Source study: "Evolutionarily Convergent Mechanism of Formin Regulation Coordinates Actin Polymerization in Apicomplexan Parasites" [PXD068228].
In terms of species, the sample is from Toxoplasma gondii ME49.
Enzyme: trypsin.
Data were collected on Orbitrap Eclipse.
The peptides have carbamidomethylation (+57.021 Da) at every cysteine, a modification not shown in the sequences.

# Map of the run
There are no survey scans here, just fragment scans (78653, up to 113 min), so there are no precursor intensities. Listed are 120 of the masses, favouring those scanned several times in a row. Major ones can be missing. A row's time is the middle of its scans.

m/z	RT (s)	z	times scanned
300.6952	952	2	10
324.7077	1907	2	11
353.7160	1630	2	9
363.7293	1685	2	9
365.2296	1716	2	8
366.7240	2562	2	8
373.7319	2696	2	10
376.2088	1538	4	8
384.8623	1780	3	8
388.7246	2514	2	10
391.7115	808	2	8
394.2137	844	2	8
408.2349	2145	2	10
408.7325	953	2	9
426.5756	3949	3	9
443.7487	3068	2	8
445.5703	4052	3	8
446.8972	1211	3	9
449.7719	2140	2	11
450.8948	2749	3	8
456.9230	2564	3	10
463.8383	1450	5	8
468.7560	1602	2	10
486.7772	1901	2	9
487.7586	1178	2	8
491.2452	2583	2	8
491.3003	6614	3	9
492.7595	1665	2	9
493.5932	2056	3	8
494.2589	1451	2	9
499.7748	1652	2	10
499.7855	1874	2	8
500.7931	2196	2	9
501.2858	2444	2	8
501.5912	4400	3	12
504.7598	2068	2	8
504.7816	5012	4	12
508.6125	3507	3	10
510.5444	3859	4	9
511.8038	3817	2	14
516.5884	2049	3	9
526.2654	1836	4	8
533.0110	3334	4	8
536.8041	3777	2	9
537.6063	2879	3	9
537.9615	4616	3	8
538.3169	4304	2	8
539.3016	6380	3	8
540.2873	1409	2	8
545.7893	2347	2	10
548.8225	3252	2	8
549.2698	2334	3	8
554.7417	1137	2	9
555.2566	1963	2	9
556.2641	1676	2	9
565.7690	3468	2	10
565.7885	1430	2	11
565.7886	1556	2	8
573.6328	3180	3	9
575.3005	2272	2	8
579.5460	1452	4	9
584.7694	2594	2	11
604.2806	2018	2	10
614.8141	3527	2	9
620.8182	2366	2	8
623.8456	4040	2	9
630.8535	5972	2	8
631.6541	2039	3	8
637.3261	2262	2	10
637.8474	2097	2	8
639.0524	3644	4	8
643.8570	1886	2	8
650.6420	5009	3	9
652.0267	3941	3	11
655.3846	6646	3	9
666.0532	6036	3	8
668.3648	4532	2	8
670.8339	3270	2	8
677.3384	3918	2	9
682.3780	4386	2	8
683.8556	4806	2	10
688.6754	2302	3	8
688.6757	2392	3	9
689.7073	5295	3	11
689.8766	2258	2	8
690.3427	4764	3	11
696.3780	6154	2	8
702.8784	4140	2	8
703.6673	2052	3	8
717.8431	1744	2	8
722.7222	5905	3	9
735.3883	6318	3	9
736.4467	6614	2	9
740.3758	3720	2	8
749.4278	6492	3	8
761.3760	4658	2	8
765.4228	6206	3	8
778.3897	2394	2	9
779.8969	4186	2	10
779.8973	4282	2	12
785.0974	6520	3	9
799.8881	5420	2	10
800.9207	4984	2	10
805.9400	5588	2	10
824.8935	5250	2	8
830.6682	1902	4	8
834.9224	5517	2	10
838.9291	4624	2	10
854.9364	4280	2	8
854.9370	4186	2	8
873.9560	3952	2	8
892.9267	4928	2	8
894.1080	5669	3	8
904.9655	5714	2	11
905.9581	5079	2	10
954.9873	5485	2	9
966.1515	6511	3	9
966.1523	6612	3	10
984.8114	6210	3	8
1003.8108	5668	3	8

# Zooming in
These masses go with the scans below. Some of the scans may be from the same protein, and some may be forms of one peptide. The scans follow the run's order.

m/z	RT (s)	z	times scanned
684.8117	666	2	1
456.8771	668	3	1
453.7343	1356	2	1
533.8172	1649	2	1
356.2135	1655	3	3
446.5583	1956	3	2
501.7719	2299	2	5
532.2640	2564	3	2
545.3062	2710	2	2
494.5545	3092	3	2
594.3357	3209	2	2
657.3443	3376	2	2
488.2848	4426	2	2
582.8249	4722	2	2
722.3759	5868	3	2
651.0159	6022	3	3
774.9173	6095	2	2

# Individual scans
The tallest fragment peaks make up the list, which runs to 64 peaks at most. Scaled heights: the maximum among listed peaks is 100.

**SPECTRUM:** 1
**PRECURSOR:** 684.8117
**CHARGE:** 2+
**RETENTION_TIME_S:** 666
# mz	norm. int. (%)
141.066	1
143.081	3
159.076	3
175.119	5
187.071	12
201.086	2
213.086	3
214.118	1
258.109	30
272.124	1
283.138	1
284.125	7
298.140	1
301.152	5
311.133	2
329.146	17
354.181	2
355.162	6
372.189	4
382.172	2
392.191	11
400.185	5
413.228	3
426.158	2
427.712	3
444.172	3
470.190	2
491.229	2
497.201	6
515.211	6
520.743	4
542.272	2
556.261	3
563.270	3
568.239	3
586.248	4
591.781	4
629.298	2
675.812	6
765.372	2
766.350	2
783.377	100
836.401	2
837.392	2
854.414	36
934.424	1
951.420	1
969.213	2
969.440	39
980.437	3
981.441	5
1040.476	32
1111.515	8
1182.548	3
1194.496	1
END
Peptide: GEAAADAPGSETHR
Chance of being right: 0.99
Fragment ions:
y1 175.119
y3 413.228
y4 542.272
y5 629.298
y7 783.377
y7++ 392.191
y8 854.414
y8++ 427.712
y9 969.440
y10 1040.476
y10++ 520.743
y11 1111.515
y11++ 556.261
y12 1182.548
y12++ 591.781
b2 187.071
b3 258.109
b4 329.146
b5 400.185
b6 515.211
b7 586.248
b13 1194.496
y7-H2O 765.372
y7-NH3 766.350
y8-H2O 836.401
y8-NH3 837.392
b4-H2O 311.133
b5-H2O 382.172
b6-H2O 497.201
b7-H2O 568.239
a2 159.076
a4 301.152
a5 372.189
p-H2O++ 675.812
int(AA) 143.081
int(EA) 201.086
int(AAA) 214.118
int(EAA) 272.124
int(DAP) 284.125
int(ADAP) 355.162

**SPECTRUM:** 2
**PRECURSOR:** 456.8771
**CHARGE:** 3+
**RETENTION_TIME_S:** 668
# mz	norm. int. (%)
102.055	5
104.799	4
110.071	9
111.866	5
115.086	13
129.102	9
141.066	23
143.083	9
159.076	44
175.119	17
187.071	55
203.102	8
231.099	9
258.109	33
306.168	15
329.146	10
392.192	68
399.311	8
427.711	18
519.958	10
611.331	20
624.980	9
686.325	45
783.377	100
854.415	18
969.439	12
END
The same neutral mass as scan 1, at another charge and at about the same time. The peaks in common include that scan's b3, b4, y1, y7, y7++, y8, y8++ and y9.
Peptide: GEAAADAPGSETHR
Chance of being right: 0.99
Fragment ions:
y1 175.119
y6 686.325
y7 783.377
y7++ 392.192
y8 854.415
y8++ 427.711
y9 969.439
b2 187.071
b3 258.109
b4 329.146
a2 159.076
int(AA-CO) 115.086
int(AA) 143.083
int(ET-CO) 203.102
int(ET) 231.099
imm(E) 102.055
imm(H) 110.071

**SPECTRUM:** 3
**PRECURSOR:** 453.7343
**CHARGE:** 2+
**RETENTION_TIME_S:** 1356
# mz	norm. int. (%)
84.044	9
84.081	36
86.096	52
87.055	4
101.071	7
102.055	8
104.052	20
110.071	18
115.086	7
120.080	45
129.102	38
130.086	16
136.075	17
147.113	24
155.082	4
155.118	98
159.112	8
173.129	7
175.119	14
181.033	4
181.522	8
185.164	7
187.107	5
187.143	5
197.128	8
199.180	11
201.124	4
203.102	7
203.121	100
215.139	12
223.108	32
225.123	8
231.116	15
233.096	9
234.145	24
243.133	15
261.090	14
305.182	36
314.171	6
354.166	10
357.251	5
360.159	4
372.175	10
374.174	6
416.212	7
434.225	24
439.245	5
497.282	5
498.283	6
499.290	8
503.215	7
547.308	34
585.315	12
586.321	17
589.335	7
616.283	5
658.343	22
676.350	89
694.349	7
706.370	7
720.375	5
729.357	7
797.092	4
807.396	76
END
Peptide: VMELEASK
Chance of being right: 0.99
Fragment ions:
y1 147.113
y2 234.145
y3 305.182
y4 434.225
y5 547.308
y6 676.350
y7 807.396
b2 231.116
b3 360.159
y1-H2O 129.102
y1-NH3 130.086
y4-H2O 416.212
y6-H2O 658.343
a2 203.121
int(EL-CO) 215.139
int(EL-H2O) 225.123
int(ME-CO) 233.096
int(EL) 243.133
int(ME) 261.090
int(LEA) 314.171
int(ELE-H2O) 354.166
int(ELE) 372.175
int(MEL) 374.174
int(MELE) 503.215
imm(E-H2O) 84.044
imm(K-NH3) 84.081
imm(L/I) 86.096
imm(E) 102.055
imm(M) 104.052

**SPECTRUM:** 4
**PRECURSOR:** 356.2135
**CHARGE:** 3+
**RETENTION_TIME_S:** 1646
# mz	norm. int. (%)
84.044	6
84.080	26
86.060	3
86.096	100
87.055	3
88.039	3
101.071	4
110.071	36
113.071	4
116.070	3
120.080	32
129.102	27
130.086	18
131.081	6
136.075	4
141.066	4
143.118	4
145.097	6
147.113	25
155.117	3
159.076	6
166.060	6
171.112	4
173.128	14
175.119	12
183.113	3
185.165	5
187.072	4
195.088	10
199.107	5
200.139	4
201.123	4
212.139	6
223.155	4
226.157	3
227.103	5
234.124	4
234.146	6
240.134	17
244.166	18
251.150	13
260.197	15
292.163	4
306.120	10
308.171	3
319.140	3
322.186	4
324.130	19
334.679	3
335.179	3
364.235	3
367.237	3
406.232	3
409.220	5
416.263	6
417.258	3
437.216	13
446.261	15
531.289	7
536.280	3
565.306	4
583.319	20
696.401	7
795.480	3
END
Peptide: LGTVIHGELK
Chance of being right: 0.99
Fragment ions:
y1 147.113
y2 260.197
y4 446.261
y5 583.319
y5++ 292.163
y6 696.401
b2 171.112
y1-H2O 129.102
y1-NH3 130.086
y5-H2O 565.306
a2 143.118
a3 244.166
int(GT-CO) 131.081
int(GT-H2O) 141.066
int(GT) 159.076
int(TV-CO) 173.128
int(TV-H2O) 183.113
int(GE) 187.072
int(HG) 195.088
int(TV) 201.123
int(IH-CO) 223.155
int(IH) 251.150
int(HGE-H2O) 306.120
int(IHG) 308.171
int(HGE) 324.130
int(IHGE) 437.216
imm(E-H2O) 84.044
imm(K-NH3) 84.080
imm(L/I) 86.096
imm(H) 110.071

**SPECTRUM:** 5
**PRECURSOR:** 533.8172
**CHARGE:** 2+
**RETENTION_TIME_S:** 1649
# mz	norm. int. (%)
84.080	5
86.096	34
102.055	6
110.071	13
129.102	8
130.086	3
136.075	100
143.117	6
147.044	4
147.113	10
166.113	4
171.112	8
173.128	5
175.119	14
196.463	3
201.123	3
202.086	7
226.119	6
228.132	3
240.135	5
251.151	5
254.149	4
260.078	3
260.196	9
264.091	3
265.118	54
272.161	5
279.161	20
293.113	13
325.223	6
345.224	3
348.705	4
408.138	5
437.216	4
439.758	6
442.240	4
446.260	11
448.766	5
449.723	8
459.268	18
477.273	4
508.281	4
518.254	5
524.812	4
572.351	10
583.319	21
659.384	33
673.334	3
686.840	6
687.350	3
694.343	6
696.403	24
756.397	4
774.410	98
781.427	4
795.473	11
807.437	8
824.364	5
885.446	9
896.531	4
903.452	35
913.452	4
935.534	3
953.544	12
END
Same neutral mass as scan 4, at another charge and at about the same time. The peaks in common include that scan's b2, y1, y2, y4, y5 and y6.
Peptide: LGTVIHGELK
Chance of being right: 0.99
Fragment ions:
y1 147.113
y2 260.196
y4 446.260
y5 583.319
y6 696.403
y6++ 348.705
y7 795.473
y8 896.531
y8++ 448.766
y9 953.544
y9++ 477.273
b2 171.112
b3 272.161
b8 807.437
y1-H2O 129.102
y1-NH3 130.086
y8-H2O++ 439.758
y9-H2O 935.534
b3-H2O 254.149
a2 143.117
p-H2O++ 524.812
int(IHGE) 437.216
imm(K-NH3) 84.080
imm(L/I) 86.096
imm(E) 102.055
imm(H) 110.071
Likely co-fragmented peptide: YEDSINAVR [z=2] - y1 175.119, b2 293.113, y3 345.224, b3 408.138, y4 459.268, y5 572.351, y6 659.384, y7 774.410, y8 903.452

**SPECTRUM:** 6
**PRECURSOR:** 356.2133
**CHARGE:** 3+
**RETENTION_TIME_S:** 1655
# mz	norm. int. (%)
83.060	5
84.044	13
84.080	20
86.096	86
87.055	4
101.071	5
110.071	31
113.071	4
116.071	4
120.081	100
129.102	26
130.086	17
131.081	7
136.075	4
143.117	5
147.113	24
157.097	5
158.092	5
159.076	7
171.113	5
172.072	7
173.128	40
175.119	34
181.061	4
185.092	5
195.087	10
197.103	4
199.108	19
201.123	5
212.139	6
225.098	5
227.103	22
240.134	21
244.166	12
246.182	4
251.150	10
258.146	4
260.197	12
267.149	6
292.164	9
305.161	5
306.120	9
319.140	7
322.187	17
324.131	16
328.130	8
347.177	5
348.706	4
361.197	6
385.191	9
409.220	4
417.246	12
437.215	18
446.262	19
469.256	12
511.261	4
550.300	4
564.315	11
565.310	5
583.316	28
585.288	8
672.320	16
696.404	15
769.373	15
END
The same precursor as scan 4 and at about the same time. Shared peaks include scan 4's b2, y1, y2, y4, y5, y5++ and y6.
Peptide: LGTVIHGELK
Chance of being right: 0.99
Fragment ions:
y1 147.113
y2 260.197
y4 446.262
y5 583.316
y5++ 292.164
y6 696.404
y6++ 348.706
b2 171.113
y1-H2O 129.102
y1-NH3 130.086
y5-H2O 565.310
a2 143.117
a3 244.166
int(GTV-H2O) 240.134
int(GTV) 258.146
int(HGE-H2O) 306.120
int(HGE) 324.131
int(IHGE) 437.215
imm(E-H2O) 84.044
imm(K-NH3) 84.080
imm(L/I) 86.096
imm(H) 110.071

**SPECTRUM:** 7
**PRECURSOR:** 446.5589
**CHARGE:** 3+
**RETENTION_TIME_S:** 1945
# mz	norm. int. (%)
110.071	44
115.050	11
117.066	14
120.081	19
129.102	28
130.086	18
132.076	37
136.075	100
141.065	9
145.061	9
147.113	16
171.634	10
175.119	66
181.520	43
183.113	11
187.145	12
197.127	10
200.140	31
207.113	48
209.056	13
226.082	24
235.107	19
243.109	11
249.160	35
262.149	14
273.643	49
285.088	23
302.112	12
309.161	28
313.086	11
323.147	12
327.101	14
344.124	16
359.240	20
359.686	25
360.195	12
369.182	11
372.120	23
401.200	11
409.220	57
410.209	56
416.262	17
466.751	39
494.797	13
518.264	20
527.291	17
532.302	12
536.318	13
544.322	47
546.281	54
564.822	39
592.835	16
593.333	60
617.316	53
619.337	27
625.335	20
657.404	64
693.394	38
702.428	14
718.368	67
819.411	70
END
Peptide: NQYLTTAHFSR
Chance of being right: 0.99
Fragment ions:
y1 175.119
y2 262.149
y3 409.220
y4 546.281
y4++ 273.643
y5 617.316
y5++ 309.161
y6 718.368
y6++ 359.686
y7 819.411
y7++ 410.209
y8++ 466.751
b2 243.109
y7-H2O++ 401.200
b2-NH3 226.082
int(FS-CO) 207.113
int(FS) 235.107
imm(H) 110.071
imm(F) 120.081
imm(Y) 136.075

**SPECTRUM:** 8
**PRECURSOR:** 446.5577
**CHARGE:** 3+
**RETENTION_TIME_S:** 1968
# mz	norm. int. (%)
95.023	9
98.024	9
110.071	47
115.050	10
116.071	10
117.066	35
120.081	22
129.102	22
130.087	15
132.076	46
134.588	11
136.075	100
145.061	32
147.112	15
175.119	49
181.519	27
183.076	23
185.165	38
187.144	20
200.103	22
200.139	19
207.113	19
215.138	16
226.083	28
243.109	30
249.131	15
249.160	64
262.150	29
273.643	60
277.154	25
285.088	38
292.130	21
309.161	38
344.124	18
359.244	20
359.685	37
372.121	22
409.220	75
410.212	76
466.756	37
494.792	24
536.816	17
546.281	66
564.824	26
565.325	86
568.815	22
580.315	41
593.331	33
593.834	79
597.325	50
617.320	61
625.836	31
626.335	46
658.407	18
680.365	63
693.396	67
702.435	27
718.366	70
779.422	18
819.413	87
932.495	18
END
Same precursor as scan 7 and at about the same time. Shared peaks include scan 7's y4++, y5, y5++, y6, y6++, y7, y7++ and y8++.
Peptide: NQYLTTAHFSR
Chance of being right: 0.99
Fragment ions:
y1 175.119
y2 262.150
y3 409.220
y4 546.281
y4++ 273.643
y5 617.320
y5++ 309.161
y6 718.366
y6++ 359.685
y7 819.413
y7++ 410.212
y8 932.495
y8++ 466.756
b2 243.109
b2-NH3 226.083
int(LT-CO) 187.144
int(LT) 215.138
int(YL-CO) 249.160
int(YL) 277.154
int(QY) 292.130
imm(H) 110.071
imm(F) 120.081
imm(Y) 136.075

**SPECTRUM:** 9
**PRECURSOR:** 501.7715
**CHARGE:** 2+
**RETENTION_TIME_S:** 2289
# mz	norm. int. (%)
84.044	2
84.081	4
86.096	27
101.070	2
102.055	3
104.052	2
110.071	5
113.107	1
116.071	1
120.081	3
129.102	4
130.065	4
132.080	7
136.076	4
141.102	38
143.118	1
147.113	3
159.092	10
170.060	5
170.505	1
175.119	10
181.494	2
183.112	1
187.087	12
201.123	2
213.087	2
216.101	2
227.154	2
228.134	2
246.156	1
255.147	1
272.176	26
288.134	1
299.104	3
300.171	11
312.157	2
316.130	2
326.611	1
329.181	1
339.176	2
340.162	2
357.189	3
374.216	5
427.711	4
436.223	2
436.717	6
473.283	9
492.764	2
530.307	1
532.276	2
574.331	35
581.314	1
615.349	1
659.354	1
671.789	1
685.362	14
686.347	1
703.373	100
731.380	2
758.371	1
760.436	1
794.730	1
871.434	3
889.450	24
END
Peptide: LWETVQAR
Chance of being right: 0.99
Fragment ions:
y1 175.119
y2 246.156
y3 374.216
y4 473.283
y5 574.331
y6 703.373
y7 889.450
b2 300.171
y3-NH3 357.189
y6-H2O 685.362
y6-NH3 686.347
y7-H2O 871.434
y7-H2O++ 436.223
y7-NH3++ 436.717
a2 272.176
p-H2O++ 492.764
int(TV-H2O) 183.112
int(TV) 201.123
int(VQ) 228.134
int(WE-CO) 288.134
int(WE) 316.130
int(TVQ) 329.181
imm(E-H2O) 84.044
imm(L/I) 86.096
imm(Q) 101.070
imm(E) 102.055
imm(W) 159.092

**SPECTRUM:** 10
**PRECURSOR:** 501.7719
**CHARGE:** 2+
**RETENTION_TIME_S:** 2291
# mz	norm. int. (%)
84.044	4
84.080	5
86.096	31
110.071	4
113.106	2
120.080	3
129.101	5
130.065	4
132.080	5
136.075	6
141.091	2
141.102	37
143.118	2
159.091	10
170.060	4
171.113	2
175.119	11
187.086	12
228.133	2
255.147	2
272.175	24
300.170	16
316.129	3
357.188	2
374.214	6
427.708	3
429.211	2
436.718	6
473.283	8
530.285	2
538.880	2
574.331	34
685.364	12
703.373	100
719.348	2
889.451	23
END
The same precursor as scan 9 and at about the same time. Recurring here: that scan's b2, y1, y3, y4, y5, y6 and y7.
Peptide: LWETVQAR
Chance of being right: 0.99
Fragment ions:
y1 175.119
y3 374.214
y4 473.283
y5 574.331
y6 703.373
y7 889.451
b2 300.170
b3 429.211
y3-NH3 357.188
y6-H2O 685.364
y7-NH3++ 436.718
a2 272.175
int(VQ) 228.133
int(WE) 316.129
imm(E-H2O) 84.044
imm(L/I) 86.096
imm(W) 159.091

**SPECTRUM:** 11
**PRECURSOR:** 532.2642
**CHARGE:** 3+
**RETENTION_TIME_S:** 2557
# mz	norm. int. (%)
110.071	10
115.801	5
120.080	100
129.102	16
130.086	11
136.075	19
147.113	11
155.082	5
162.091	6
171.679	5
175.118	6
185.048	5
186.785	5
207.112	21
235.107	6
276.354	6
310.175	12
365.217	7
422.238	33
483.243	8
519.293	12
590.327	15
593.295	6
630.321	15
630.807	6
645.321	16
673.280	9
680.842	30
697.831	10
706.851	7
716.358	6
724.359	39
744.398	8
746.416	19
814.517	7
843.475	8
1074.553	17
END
Peptide: FSTGQSDKVTSFYK
Chance of being right: 0.99
Fragment ions:
y1 147.113
y2 310.175
y5 645.321
y6 744.398
y9 1074.553
y11++ 630.321
y12++ 680.842
y13++ 724.359
y13+++ 483.243
b2 235.107
y1-H2O 129.102
y1-NH3 130.086
y10-NH3++ 593.295
a2 207.112
imm(F) 120.080
imm(Y) 136.075

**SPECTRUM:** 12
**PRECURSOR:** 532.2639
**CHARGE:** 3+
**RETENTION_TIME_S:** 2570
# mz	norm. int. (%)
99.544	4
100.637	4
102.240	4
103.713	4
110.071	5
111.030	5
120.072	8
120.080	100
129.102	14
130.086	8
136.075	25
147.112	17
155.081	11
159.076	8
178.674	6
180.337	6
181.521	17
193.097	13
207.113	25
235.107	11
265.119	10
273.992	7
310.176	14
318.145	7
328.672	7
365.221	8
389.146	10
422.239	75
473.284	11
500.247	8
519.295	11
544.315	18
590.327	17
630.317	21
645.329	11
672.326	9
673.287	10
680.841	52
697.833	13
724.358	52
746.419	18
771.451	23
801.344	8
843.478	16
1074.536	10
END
The same precursor as scan 11 and at about the same time. Recurring here: scan 11's b2, y1, y2, y5, y9, y11++, y12++ and y13++.
Peptide: FSTGQSDKVTSFYK
Chance of being right: 0.99
Fragment ions:
y1 147.112
y2 310.176
y5 645.329
y9 1074.536
y11++ 630.317
y12++ 680.841
y13++ 724.358
b2 235.107
y1-H2O 129.102
y1-NH3 130.086
y12-NH3++ 672.326
b3-H2O 318.145
a2 207.113
int(TG) 159.076
imm(F) 120.080
imm(Y) 136.075

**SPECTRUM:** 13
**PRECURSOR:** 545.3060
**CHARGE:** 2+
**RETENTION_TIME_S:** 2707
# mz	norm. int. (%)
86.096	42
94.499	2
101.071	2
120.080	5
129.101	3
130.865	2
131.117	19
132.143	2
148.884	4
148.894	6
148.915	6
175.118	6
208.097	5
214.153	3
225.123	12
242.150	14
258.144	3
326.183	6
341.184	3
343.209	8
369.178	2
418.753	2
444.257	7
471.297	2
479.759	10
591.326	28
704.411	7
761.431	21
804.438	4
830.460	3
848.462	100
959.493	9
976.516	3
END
Peptide: LQSGIFTPAR
Chance of being right: 0.99
Fragment ions:
y1 175.118
y3 343.209
y4 444.257
y5 591.326
y6 704.411
y7 761.431
y8 848.462
y9 976.516
b2 242.150
y3-NH3 326.183
y8-H2O 830.460
y9-NH3 959.493
y9-H2O++ 479.759
b2-NH3 225.123
b4-NH3 369.178
a2 214.153
int(SGI) 258.144
imm(L/I) 86.096
imm(Q) 101.071
imm(F) 120.080

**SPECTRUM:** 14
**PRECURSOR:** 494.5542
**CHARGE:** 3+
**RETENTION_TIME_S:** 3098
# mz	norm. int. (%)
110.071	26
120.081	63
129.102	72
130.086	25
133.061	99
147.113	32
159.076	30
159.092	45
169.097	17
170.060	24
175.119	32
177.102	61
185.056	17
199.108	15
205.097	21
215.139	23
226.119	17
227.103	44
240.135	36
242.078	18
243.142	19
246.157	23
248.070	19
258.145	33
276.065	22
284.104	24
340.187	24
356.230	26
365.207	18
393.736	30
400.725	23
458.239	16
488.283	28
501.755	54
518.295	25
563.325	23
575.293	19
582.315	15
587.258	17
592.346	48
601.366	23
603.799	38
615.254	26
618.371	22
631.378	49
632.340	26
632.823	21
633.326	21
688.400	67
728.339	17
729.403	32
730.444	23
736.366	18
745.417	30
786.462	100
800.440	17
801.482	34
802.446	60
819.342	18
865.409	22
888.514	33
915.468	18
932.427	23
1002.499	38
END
Peptide: DCGFSDAHGFLQK
Chance of being right: 0.99
Fragment ions:
y1 147.113
y5 592.346
y6 729.403
y6++ 365.207
y7 800.440
y7++ 400.725
y8 915.468
y8++ 458.239
y9 1002.499
y9++ 501.755
y10++ 575.293
y11++ 603.799
b2 276.065
y1-H2O 129.102
y1-NH3 130.086
y2-NH3 258.145
y4-NH3 518.295
a2 248.070
imm(H) 110.071
imm(F) 120.081

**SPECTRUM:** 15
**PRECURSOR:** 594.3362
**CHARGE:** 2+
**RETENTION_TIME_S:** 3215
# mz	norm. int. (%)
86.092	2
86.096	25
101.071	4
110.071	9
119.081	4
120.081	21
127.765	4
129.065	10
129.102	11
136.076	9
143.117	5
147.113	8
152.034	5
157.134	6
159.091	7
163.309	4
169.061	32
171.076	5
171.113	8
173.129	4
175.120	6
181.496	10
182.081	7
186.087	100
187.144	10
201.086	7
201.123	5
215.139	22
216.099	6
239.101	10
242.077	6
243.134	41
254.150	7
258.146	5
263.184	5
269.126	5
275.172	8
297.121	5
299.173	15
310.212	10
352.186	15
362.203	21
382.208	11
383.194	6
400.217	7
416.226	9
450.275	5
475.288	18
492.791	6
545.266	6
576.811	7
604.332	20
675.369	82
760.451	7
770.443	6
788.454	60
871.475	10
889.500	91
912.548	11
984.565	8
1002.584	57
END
Peptide: GQLTIAELSQK
Chance of being right: 0.99
Fragment ions:
y1 147.113
y2 275.172
y3 362.203
y4 475.288
y5 604.332
y6 675.369
y7 788.454
y8 889.500
y9 1002.584
b2 186.087
b3 299.173
b4 400.217
y1-H2O 129.102
y2-NH3 258.146
y7-H2O 770.443
y9-H2O++ 492.791
b2-NH3 169.061
b4-H2O 382.208
b4-NH3 383.194
int(LS-CO) 173.129
int(LT-CO) 187.144
int(AE) 201.086
int(LS) 201.123
int(LT) 215.139
int(SQ) 216.099
int(EL) 243.134
imm(L/I) 86.096
imm(Q) 101.071

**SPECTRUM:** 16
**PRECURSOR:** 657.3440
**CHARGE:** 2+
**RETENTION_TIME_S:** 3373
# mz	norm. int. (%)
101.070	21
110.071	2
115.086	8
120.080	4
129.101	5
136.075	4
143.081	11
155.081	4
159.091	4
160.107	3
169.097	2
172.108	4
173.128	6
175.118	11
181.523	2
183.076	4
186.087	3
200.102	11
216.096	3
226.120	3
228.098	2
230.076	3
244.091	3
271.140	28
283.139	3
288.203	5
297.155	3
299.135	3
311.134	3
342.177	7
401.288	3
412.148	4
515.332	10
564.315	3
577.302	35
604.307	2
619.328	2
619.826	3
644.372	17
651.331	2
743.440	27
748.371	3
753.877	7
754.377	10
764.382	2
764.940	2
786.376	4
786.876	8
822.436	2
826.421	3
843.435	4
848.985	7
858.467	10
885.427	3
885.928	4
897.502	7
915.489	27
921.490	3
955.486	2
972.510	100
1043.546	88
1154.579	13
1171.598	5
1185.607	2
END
Peptide: AAQAGGDVENLLR
Chance of being right: 0.99
Fragment ions:
y1 175.118
y2 288.203
y3 401.288
y4 515.332
y5 644.372
y6 743.440
y7 858.467
y8 915.489
y9 972.510
y10 1043.546
y11 1171.598
b2 143.081
b3 271.140
b4 342.177
y9-NH3 955.486
y11-NH3 1154.579
y11-H2O++ 577.302
a2 115.086
int(AQ-CO) 172.108
int(AGG) 186.087
int(AQ) 200.102
int(EN-CO) 216.096
int(GGD) 230.076
int(EN) 244.091
imm(Q) 101.070

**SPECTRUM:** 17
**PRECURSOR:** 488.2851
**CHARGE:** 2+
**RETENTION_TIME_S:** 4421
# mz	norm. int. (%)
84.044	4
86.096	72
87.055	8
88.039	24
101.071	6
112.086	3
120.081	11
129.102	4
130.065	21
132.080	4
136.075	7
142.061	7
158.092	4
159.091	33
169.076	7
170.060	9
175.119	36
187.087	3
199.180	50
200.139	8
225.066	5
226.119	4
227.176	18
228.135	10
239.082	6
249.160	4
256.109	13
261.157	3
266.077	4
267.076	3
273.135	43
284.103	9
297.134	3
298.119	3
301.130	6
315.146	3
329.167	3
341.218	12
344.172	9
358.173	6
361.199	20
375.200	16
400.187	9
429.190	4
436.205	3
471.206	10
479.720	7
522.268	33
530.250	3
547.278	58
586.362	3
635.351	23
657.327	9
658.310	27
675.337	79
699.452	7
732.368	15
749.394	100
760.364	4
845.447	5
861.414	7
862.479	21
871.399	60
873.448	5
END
Peptide: LLNLFAER
Chance of being right: 0.99
Fragment ions:
y1 175.119
y3 375.200
y4 522.268
y5 635.351
y6 749.394
y7 862.479
b2 227.176
b3 341.218
y1-NH3 158.092
y3-NH3 358.173
y6-NH3 732.368
y7-NH3 845.447
a2 199.180
int(LN-CO) 200.139
int(LN) 228.135
int(LF) 261.157
imm(E-H2O) 84.044
imm(L/I) 86.096
imm(N) 87.055
imm(R-NH3) 112.086
imm(F) 120.081

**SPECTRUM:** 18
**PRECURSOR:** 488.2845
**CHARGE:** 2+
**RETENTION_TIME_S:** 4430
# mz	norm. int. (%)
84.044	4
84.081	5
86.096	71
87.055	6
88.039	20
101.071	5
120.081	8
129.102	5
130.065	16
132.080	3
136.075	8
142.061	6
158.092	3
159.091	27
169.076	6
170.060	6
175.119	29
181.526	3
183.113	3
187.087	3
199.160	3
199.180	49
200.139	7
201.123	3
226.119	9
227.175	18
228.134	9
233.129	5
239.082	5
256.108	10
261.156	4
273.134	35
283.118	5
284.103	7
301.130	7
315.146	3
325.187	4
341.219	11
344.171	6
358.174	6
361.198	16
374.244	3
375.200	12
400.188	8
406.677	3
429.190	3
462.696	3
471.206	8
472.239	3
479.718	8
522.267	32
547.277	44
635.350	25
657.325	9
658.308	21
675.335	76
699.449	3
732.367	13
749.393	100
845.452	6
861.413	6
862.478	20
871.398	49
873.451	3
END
Same precursor as scan 17 and at about the same time. The peaks in common include that scan's b2, b3, y1, y3, y4, y5, y6 and y7.
Peptide: LLNLFAER
Chance of being right: 0.99
Fragment ions:
y1 175.119
y3 375.200
y4 522.267
y5 635.350
y6 749.393
y7 862.478
b2 227.175
b3 341.219
y1-NH3 158.092
y3-NH3 358.174
y6-NH3 732.367
y7-NH3 845.452
a2 199.180
int(LN-CO) 200.139
int(LN) 228.134
imm(E-H2O) 84.044
imm(L/I) 86.096
imm(N) 87.055
imm(F) 120.081

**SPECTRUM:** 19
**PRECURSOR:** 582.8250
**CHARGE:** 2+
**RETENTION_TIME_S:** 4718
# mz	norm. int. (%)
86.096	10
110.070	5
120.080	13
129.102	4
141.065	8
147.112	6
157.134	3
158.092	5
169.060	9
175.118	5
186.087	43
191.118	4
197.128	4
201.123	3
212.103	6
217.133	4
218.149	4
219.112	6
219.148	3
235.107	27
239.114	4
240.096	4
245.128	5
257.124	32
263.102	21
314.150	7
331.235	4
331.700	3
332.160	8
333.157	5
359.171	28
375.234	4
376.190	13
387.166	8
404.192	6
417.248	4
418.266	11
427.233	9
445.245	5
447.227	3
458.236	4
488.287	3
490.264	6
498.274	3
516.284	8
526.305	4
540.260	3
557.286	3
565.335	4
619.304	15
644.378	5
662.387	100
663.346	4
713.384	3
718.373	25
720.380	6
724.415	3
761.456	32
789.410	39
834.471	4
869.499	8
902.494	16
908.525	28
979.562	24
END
Peptide: ANAFVPFSLAK
Chance of being right: 0.99
Fragment ions:
y1 147.112
y2 218.149
y3 331.235
y4 418.266
y5 565.335
y6 662.387
y6++ 331.700
y7 761.456
y8 908.525
y9 979.562
b2 186.087
b3 257.124
b4 404.192
y1-H2O 129.102
y2-NH3 201.123
y6-H2O 644.378
b2-NH3 169.060
b3-H2O 239.114
b3-NH3 240.096
b4-NH3 387.166
a2 158.092
int(AF-CO) 191.118
int(VP) 197.128
int(PF-CO) 217.133
int(AF) 219.112
int(FS) 235.107
int(PF) 245.128
int(PFS-H2O) 314.150
int(PFS) 332.160
int(NAF) 333.157
int(PFSL) 445.245
int(PFSLA) 516.284
imm(L/I) 86.096
imm(F) 120.080

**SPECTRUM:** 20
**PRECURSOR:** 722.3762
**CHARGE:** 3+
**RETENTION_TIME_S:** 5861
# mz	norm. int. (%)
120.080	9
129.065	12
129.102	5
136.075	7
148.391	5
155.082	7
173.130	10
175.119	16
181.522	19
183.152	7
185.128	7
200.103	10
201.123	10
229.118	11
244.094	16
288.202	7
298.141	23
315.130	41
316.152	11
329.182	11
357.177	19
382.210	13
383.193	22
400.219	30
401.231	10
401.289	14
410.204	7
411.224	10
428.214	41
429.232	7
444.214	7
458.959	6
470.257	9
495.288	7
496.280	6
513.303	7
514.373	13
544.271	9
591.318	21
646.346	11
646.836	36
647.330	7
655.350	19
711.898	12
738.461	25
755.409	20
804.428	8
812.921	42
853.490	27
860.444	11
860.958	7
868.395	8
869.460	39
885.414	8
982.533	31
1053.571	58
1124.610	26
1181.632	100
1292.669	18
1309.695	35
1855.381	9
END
Peptide: AGADLIDSLQGAAEDSHILLR
Chance of being right: 0.99
Fragment ions:
y1 175.119
y2 288.202
y3 401.289
y4 514.373
y6 738.461
y7 853.490
y8 982.533
y9 1053.571
y10 1124.610
y11 1181.632
y11++ 591.318
y12 1309.695
y12++ 655.350
y13++ 711.898
y14++ 755.409
y15++ 812.921
y16++ 869.460
b2 129.065
b3 200.103
b4 315.130
b5 428.214
y12-NH3 1292.669
y12-H2O++ 646.346
y12-NH3++ 646.836
y16-H2O++ 860.444
y16-NH3++ 860.958
b5-H2O 410.204
a5 400.219
int(SL-CO) 173.130
int(SL) 201.123
int(DL) 229.118
int(GAD) 244.094
int(IDS-H2O) 298.141
int(IDS) 316.152
int(SLQ) 329.182
int(GADL) 357.177
int(LIDS) 429.232

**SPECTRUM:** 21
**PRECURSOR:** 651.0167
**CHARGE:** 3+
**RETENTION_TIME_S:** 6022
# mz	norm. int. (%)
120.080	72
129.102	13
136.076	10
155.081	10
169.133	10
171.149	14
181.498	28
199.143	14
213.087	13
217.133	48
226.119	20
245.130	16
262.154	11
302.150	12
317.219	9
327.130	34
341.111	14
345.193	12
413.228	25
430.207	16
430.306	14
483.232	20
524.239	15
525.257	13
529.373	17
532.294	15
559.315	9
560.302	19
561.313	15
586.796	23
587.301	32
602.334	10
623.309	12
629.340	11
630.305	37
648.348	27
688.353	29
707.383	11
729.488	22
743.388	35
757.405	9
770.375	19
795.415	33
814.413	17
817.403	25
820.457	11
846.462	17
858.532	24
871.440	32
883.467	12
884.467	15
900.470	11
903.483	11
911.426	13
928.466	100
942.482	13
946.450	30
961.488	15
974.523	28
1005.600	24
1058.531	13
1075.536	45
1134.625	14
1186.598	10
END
Peptide: RAANFQEEFESIVLAVK
Chance of being right: 0.99
Fragment ions:
y3 317.219
y4 430.306
y5 529.373
y7 729.488
y8 858.532
y9 1005.600
b4 413.228
b5 560.302
b6 688.353
b7 817.403
b8 946.450
y1-H2O 129.102
y10-NH3++ 559.315
imm(F) 120.080
Likely co-fragmented peptide: VVETPVVNDILFVTEM(+15.99)K [z=3] - b2 199.143, y4 524.239, y5 623.309, y6 770.375, y7 883.467

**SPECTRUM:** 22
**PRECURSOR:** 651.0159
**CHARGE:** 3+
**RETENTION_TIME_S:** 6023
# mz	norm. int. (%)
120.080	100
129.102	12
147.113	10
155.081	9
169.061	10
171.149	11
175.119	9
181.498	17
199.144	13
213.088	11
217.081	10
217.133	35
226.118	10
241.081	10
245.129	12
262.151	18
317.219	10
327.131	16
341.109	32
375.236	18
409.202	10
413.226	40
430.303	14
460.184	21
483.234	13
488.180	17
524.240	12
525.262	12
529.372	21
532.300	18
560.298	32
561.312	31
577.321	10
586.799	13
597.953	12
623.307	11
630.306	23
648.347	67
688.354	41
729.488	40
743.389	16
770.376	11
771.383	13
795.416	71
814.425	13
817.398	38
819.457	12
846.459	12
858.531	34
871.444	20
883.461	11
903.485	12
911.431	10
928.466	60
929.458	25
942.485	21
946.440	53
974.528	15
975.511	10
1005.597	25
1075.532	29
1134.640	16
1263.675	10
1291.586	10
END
Same precursor as scan 21 and at about the same time. The peaks in common include scan 21's b7, b8, y3, y4, y5, y7, y8 and y9.
Peptide: RAANFQEEFESIVLAVK
Chance of being right: 0.99
Fragment ions:
y1 147.113
y3 317.219
y4 430.303
y5 529.372
y7 729.488
y8 858.531
y9 1005.597
y10 1134.640
y11 1263.675
b4 413.226
b5 560.298
b6 688.354
b7 817.398
b7++ 409.202
b8 946.440
y1-H2O 129.102
a5 532.300
imm(F) 120.080
Likely co-fragmented peptide: VVETPVVNDILFVTEM(+15.99)K [z=3] - b2 199.144, y4 524.240, y5 623.307, y6 770.376, y7 883.461

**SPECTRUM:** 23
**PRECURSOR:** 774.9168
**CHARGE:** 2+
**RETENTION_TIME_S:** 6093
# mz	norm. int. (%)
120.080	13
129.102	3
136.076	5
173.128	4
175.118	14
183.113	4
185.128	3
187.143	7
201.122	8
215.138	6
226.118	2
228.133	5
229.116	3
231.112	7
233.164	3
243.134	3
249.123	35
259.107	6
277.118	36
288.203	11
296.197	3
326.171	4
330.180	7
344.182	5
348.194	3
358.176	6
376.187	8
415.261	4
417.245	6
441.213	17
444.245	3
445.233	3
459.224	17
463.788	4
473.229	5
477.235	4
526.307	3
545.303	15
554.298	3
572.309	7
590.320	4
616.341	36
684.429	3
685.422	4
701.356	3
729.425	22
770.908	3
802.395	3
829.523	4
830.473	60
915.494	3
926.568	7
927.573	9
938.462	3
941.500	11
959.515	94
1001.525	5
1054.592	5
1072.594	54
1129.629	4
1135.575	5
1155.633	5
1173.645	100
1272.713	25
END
Peptide: EFVTLETLAQEIR
Chance of being right: 0.99
Fragment ions:
y1 175.118
y2 288.203
y3 417.245
y4 545.303
y5 616.341
y6 729.425
y7 830.473
y8 959.515
y9 1072.594
y10 1173.645
y11 1272.713
b2 277.118
b3 376.187
b4 477.235
b5 590.320
y8-H2O 941.500
y9-H2O 1054.592
y10-H2O 1155.633
b2-H2O 259.107
b3-H2O 358.176
b4-H2O 459.224
b5-H2O 572.309
b6-H2O 701.356
b7-H2O 802.395
a2 249.123
a3 348.194
int(VT-CO) 173.128
int(VT-H2O) 183.113
int(LA) 185.128
int(TL-CO) 187.143
int(VT) 201.122
int(TL) 215.138
int(LE) 243.134
int(TLE-H2O) 326.171
int(TLE) 344.182
imm(F) 120.080

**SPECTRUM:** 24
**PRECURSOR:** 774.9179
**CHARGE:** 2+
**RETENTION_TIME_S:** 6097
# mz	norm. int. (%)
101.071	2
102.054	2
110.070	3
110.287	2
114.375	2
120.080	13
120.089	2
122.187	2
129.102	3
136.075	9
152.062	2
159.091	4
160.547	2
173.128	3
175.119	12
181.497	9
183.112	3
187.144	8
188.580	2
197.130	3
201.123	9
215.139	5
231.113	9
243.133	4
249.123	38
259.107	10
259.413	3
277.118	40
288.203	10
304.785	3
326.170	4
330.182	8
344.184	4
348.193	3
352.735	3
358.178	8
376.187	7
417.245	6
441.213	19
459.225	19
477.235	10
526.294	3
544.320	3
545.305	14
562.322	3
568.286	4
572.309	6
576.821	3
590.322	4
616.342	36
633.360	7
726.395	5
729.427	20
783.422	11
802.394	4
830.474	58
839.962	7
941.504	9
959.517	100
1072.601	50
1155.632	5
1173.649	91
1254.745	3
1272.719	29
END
Same precursor as scan 23 and at about the same time. Recurring here: scan 23's y4, y5, y6, y7, y8, y9, y10 and y11.
Peptide: EFVTLETLAQEIR
Chance of being right: 0.99
Fragment ions:
y1 175.119
y2 288.203
y3 417.245
y4 545.305
y5 616.342
y6 729.427
y7 830.474
y8 959.517
y9 1072.601
y10 1173.649
y11 1272.719
b2 277.118
b3 376.187
b4 477.235
b5 590.322
y8-H2O 941.504
y10-H2O 1155.632
b2-H2O 259.107
b3-H2O 358.178
b4-H2O 459.225
b5-H2O 572.309
b7-H2O 802.394
a1 102.054
a2 249.123
a3 348.193
a5 562.322
int(VT-CO) 173.128
int(VT-H2O) 183.112
int(TL-CO) 187.144
int(TL-H2O) 197.130
int(VT) 201.123
int(TL) 215.139
int(LE) 243.133
int(TLE-H2O) 326.170
int(TLE) 344.184
imm(Q) 101.071
imm(F) 120.080

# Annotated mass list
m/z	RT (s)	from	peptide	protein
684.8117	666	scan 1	GEAAADAPGSETHR	E3 UFM1-protein ligase 1-like N-terminal domain-containing protein (A0A7J6KFC2)
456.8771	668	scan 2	GEAAADAPGSETHR	E3 UFM1-protein ligase 1-like N-terminal domain-containing protein (A0A7J6KFC2)
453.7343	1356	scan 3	VMELEASK	E3 UFM1-protein ligase 1-like N-terminal domain-containing protein (A0A7J6KFC2)
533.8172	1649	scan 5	LGTVIHGELK	E3 UFM1-protein ligase 1-like N-terminal domain-containing protein (A0A7J6KFC2)
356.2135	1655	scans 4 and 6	LGTVIHGELK	E3 UFM1-protein ligase 1-like N-terminal domain-containing protein (A0A7J6KFC2)
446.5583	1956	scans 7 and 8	NQYLTTAHFSR	E3 UFM1-protein ligase 1-like N-terminal domain-containing protein (A0A7J6KFC2)
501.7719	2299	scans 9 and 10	LWETVQAR	E3 UFM1-protein ligase 1-like N-terminal domain-containing protein (A0A7J6KFC2)
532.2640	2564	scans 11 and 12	FSTGQSDKVTSFYK	E3 UFM1-protein ligase 1-like N-terminal domain-containing protein (A0A7J6KFC2)
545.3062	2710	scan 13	LQSGIFTPAR	E3 UFM1-protein ligase 1-like N-terminal domain-containing protein (A0A7J6KFC2)
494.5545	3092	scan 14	DCGFSDAHGFLQK	E3 UFM1-protein ligase 1-like N-terminal domain-containing protein (A0A7J6KFC2)
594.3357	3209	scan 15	GQLTIAELSQK	E3 UFM1-protein ligase 1-like N-terminal domain-containing protein (A0A7J6KFC2)
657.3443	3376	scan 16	AAQAGGDVENLLR	E3 UFM1-protein ligase 1-like N-terminal domain-containing protein (A0A7J6KFC2)
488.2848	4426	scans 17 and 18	LLNLFAER	E3 UFM1-protein ligase 1-like N-terminal domain-containing protein (A0A7J6KFC2)
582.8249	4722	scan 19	ANAFVPFSLAK	E3 UFM1-protein ligase 1-like N-terminal domain-containing protein (A0A7J6KFC2)
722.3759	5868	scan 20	AGADLIDSLQGAAEDSHILLR	E3 UFM1-protein ligase 1-like N-terminal domain-containing protein (A0A7J6KFC2)
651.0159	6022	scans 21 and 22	RAANFQEEFESIVLAVK	E3 UFM1-protein ligase 1-like N-terminal domain-containing protein (A0A7J6KFC2)
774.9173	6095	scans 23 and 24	EFVTLETLAQEIR	E3 UFM1-protein ligase 1-like N-terminal domain-containing protein (A0A7J6KFC2)

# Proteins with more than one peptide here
- Scans 1, 2, 3, 4, 5, 6, 7, 8, 9, 10, 11, 12, 13, 14, 15, 16, 17, 18, 19, 20, 21, 22, 23 and 24: 15 peptides of E3 UFM1-protein ligase 1-like N-terminal domain-containing protein (TGRH88_001400, A0A7J6KFC2). These scans cover residues 51-63, 131-141, 157-177, 227-274, 486-493, 520-536, 594-606, 615-635 and 741-770 of its 774 residues.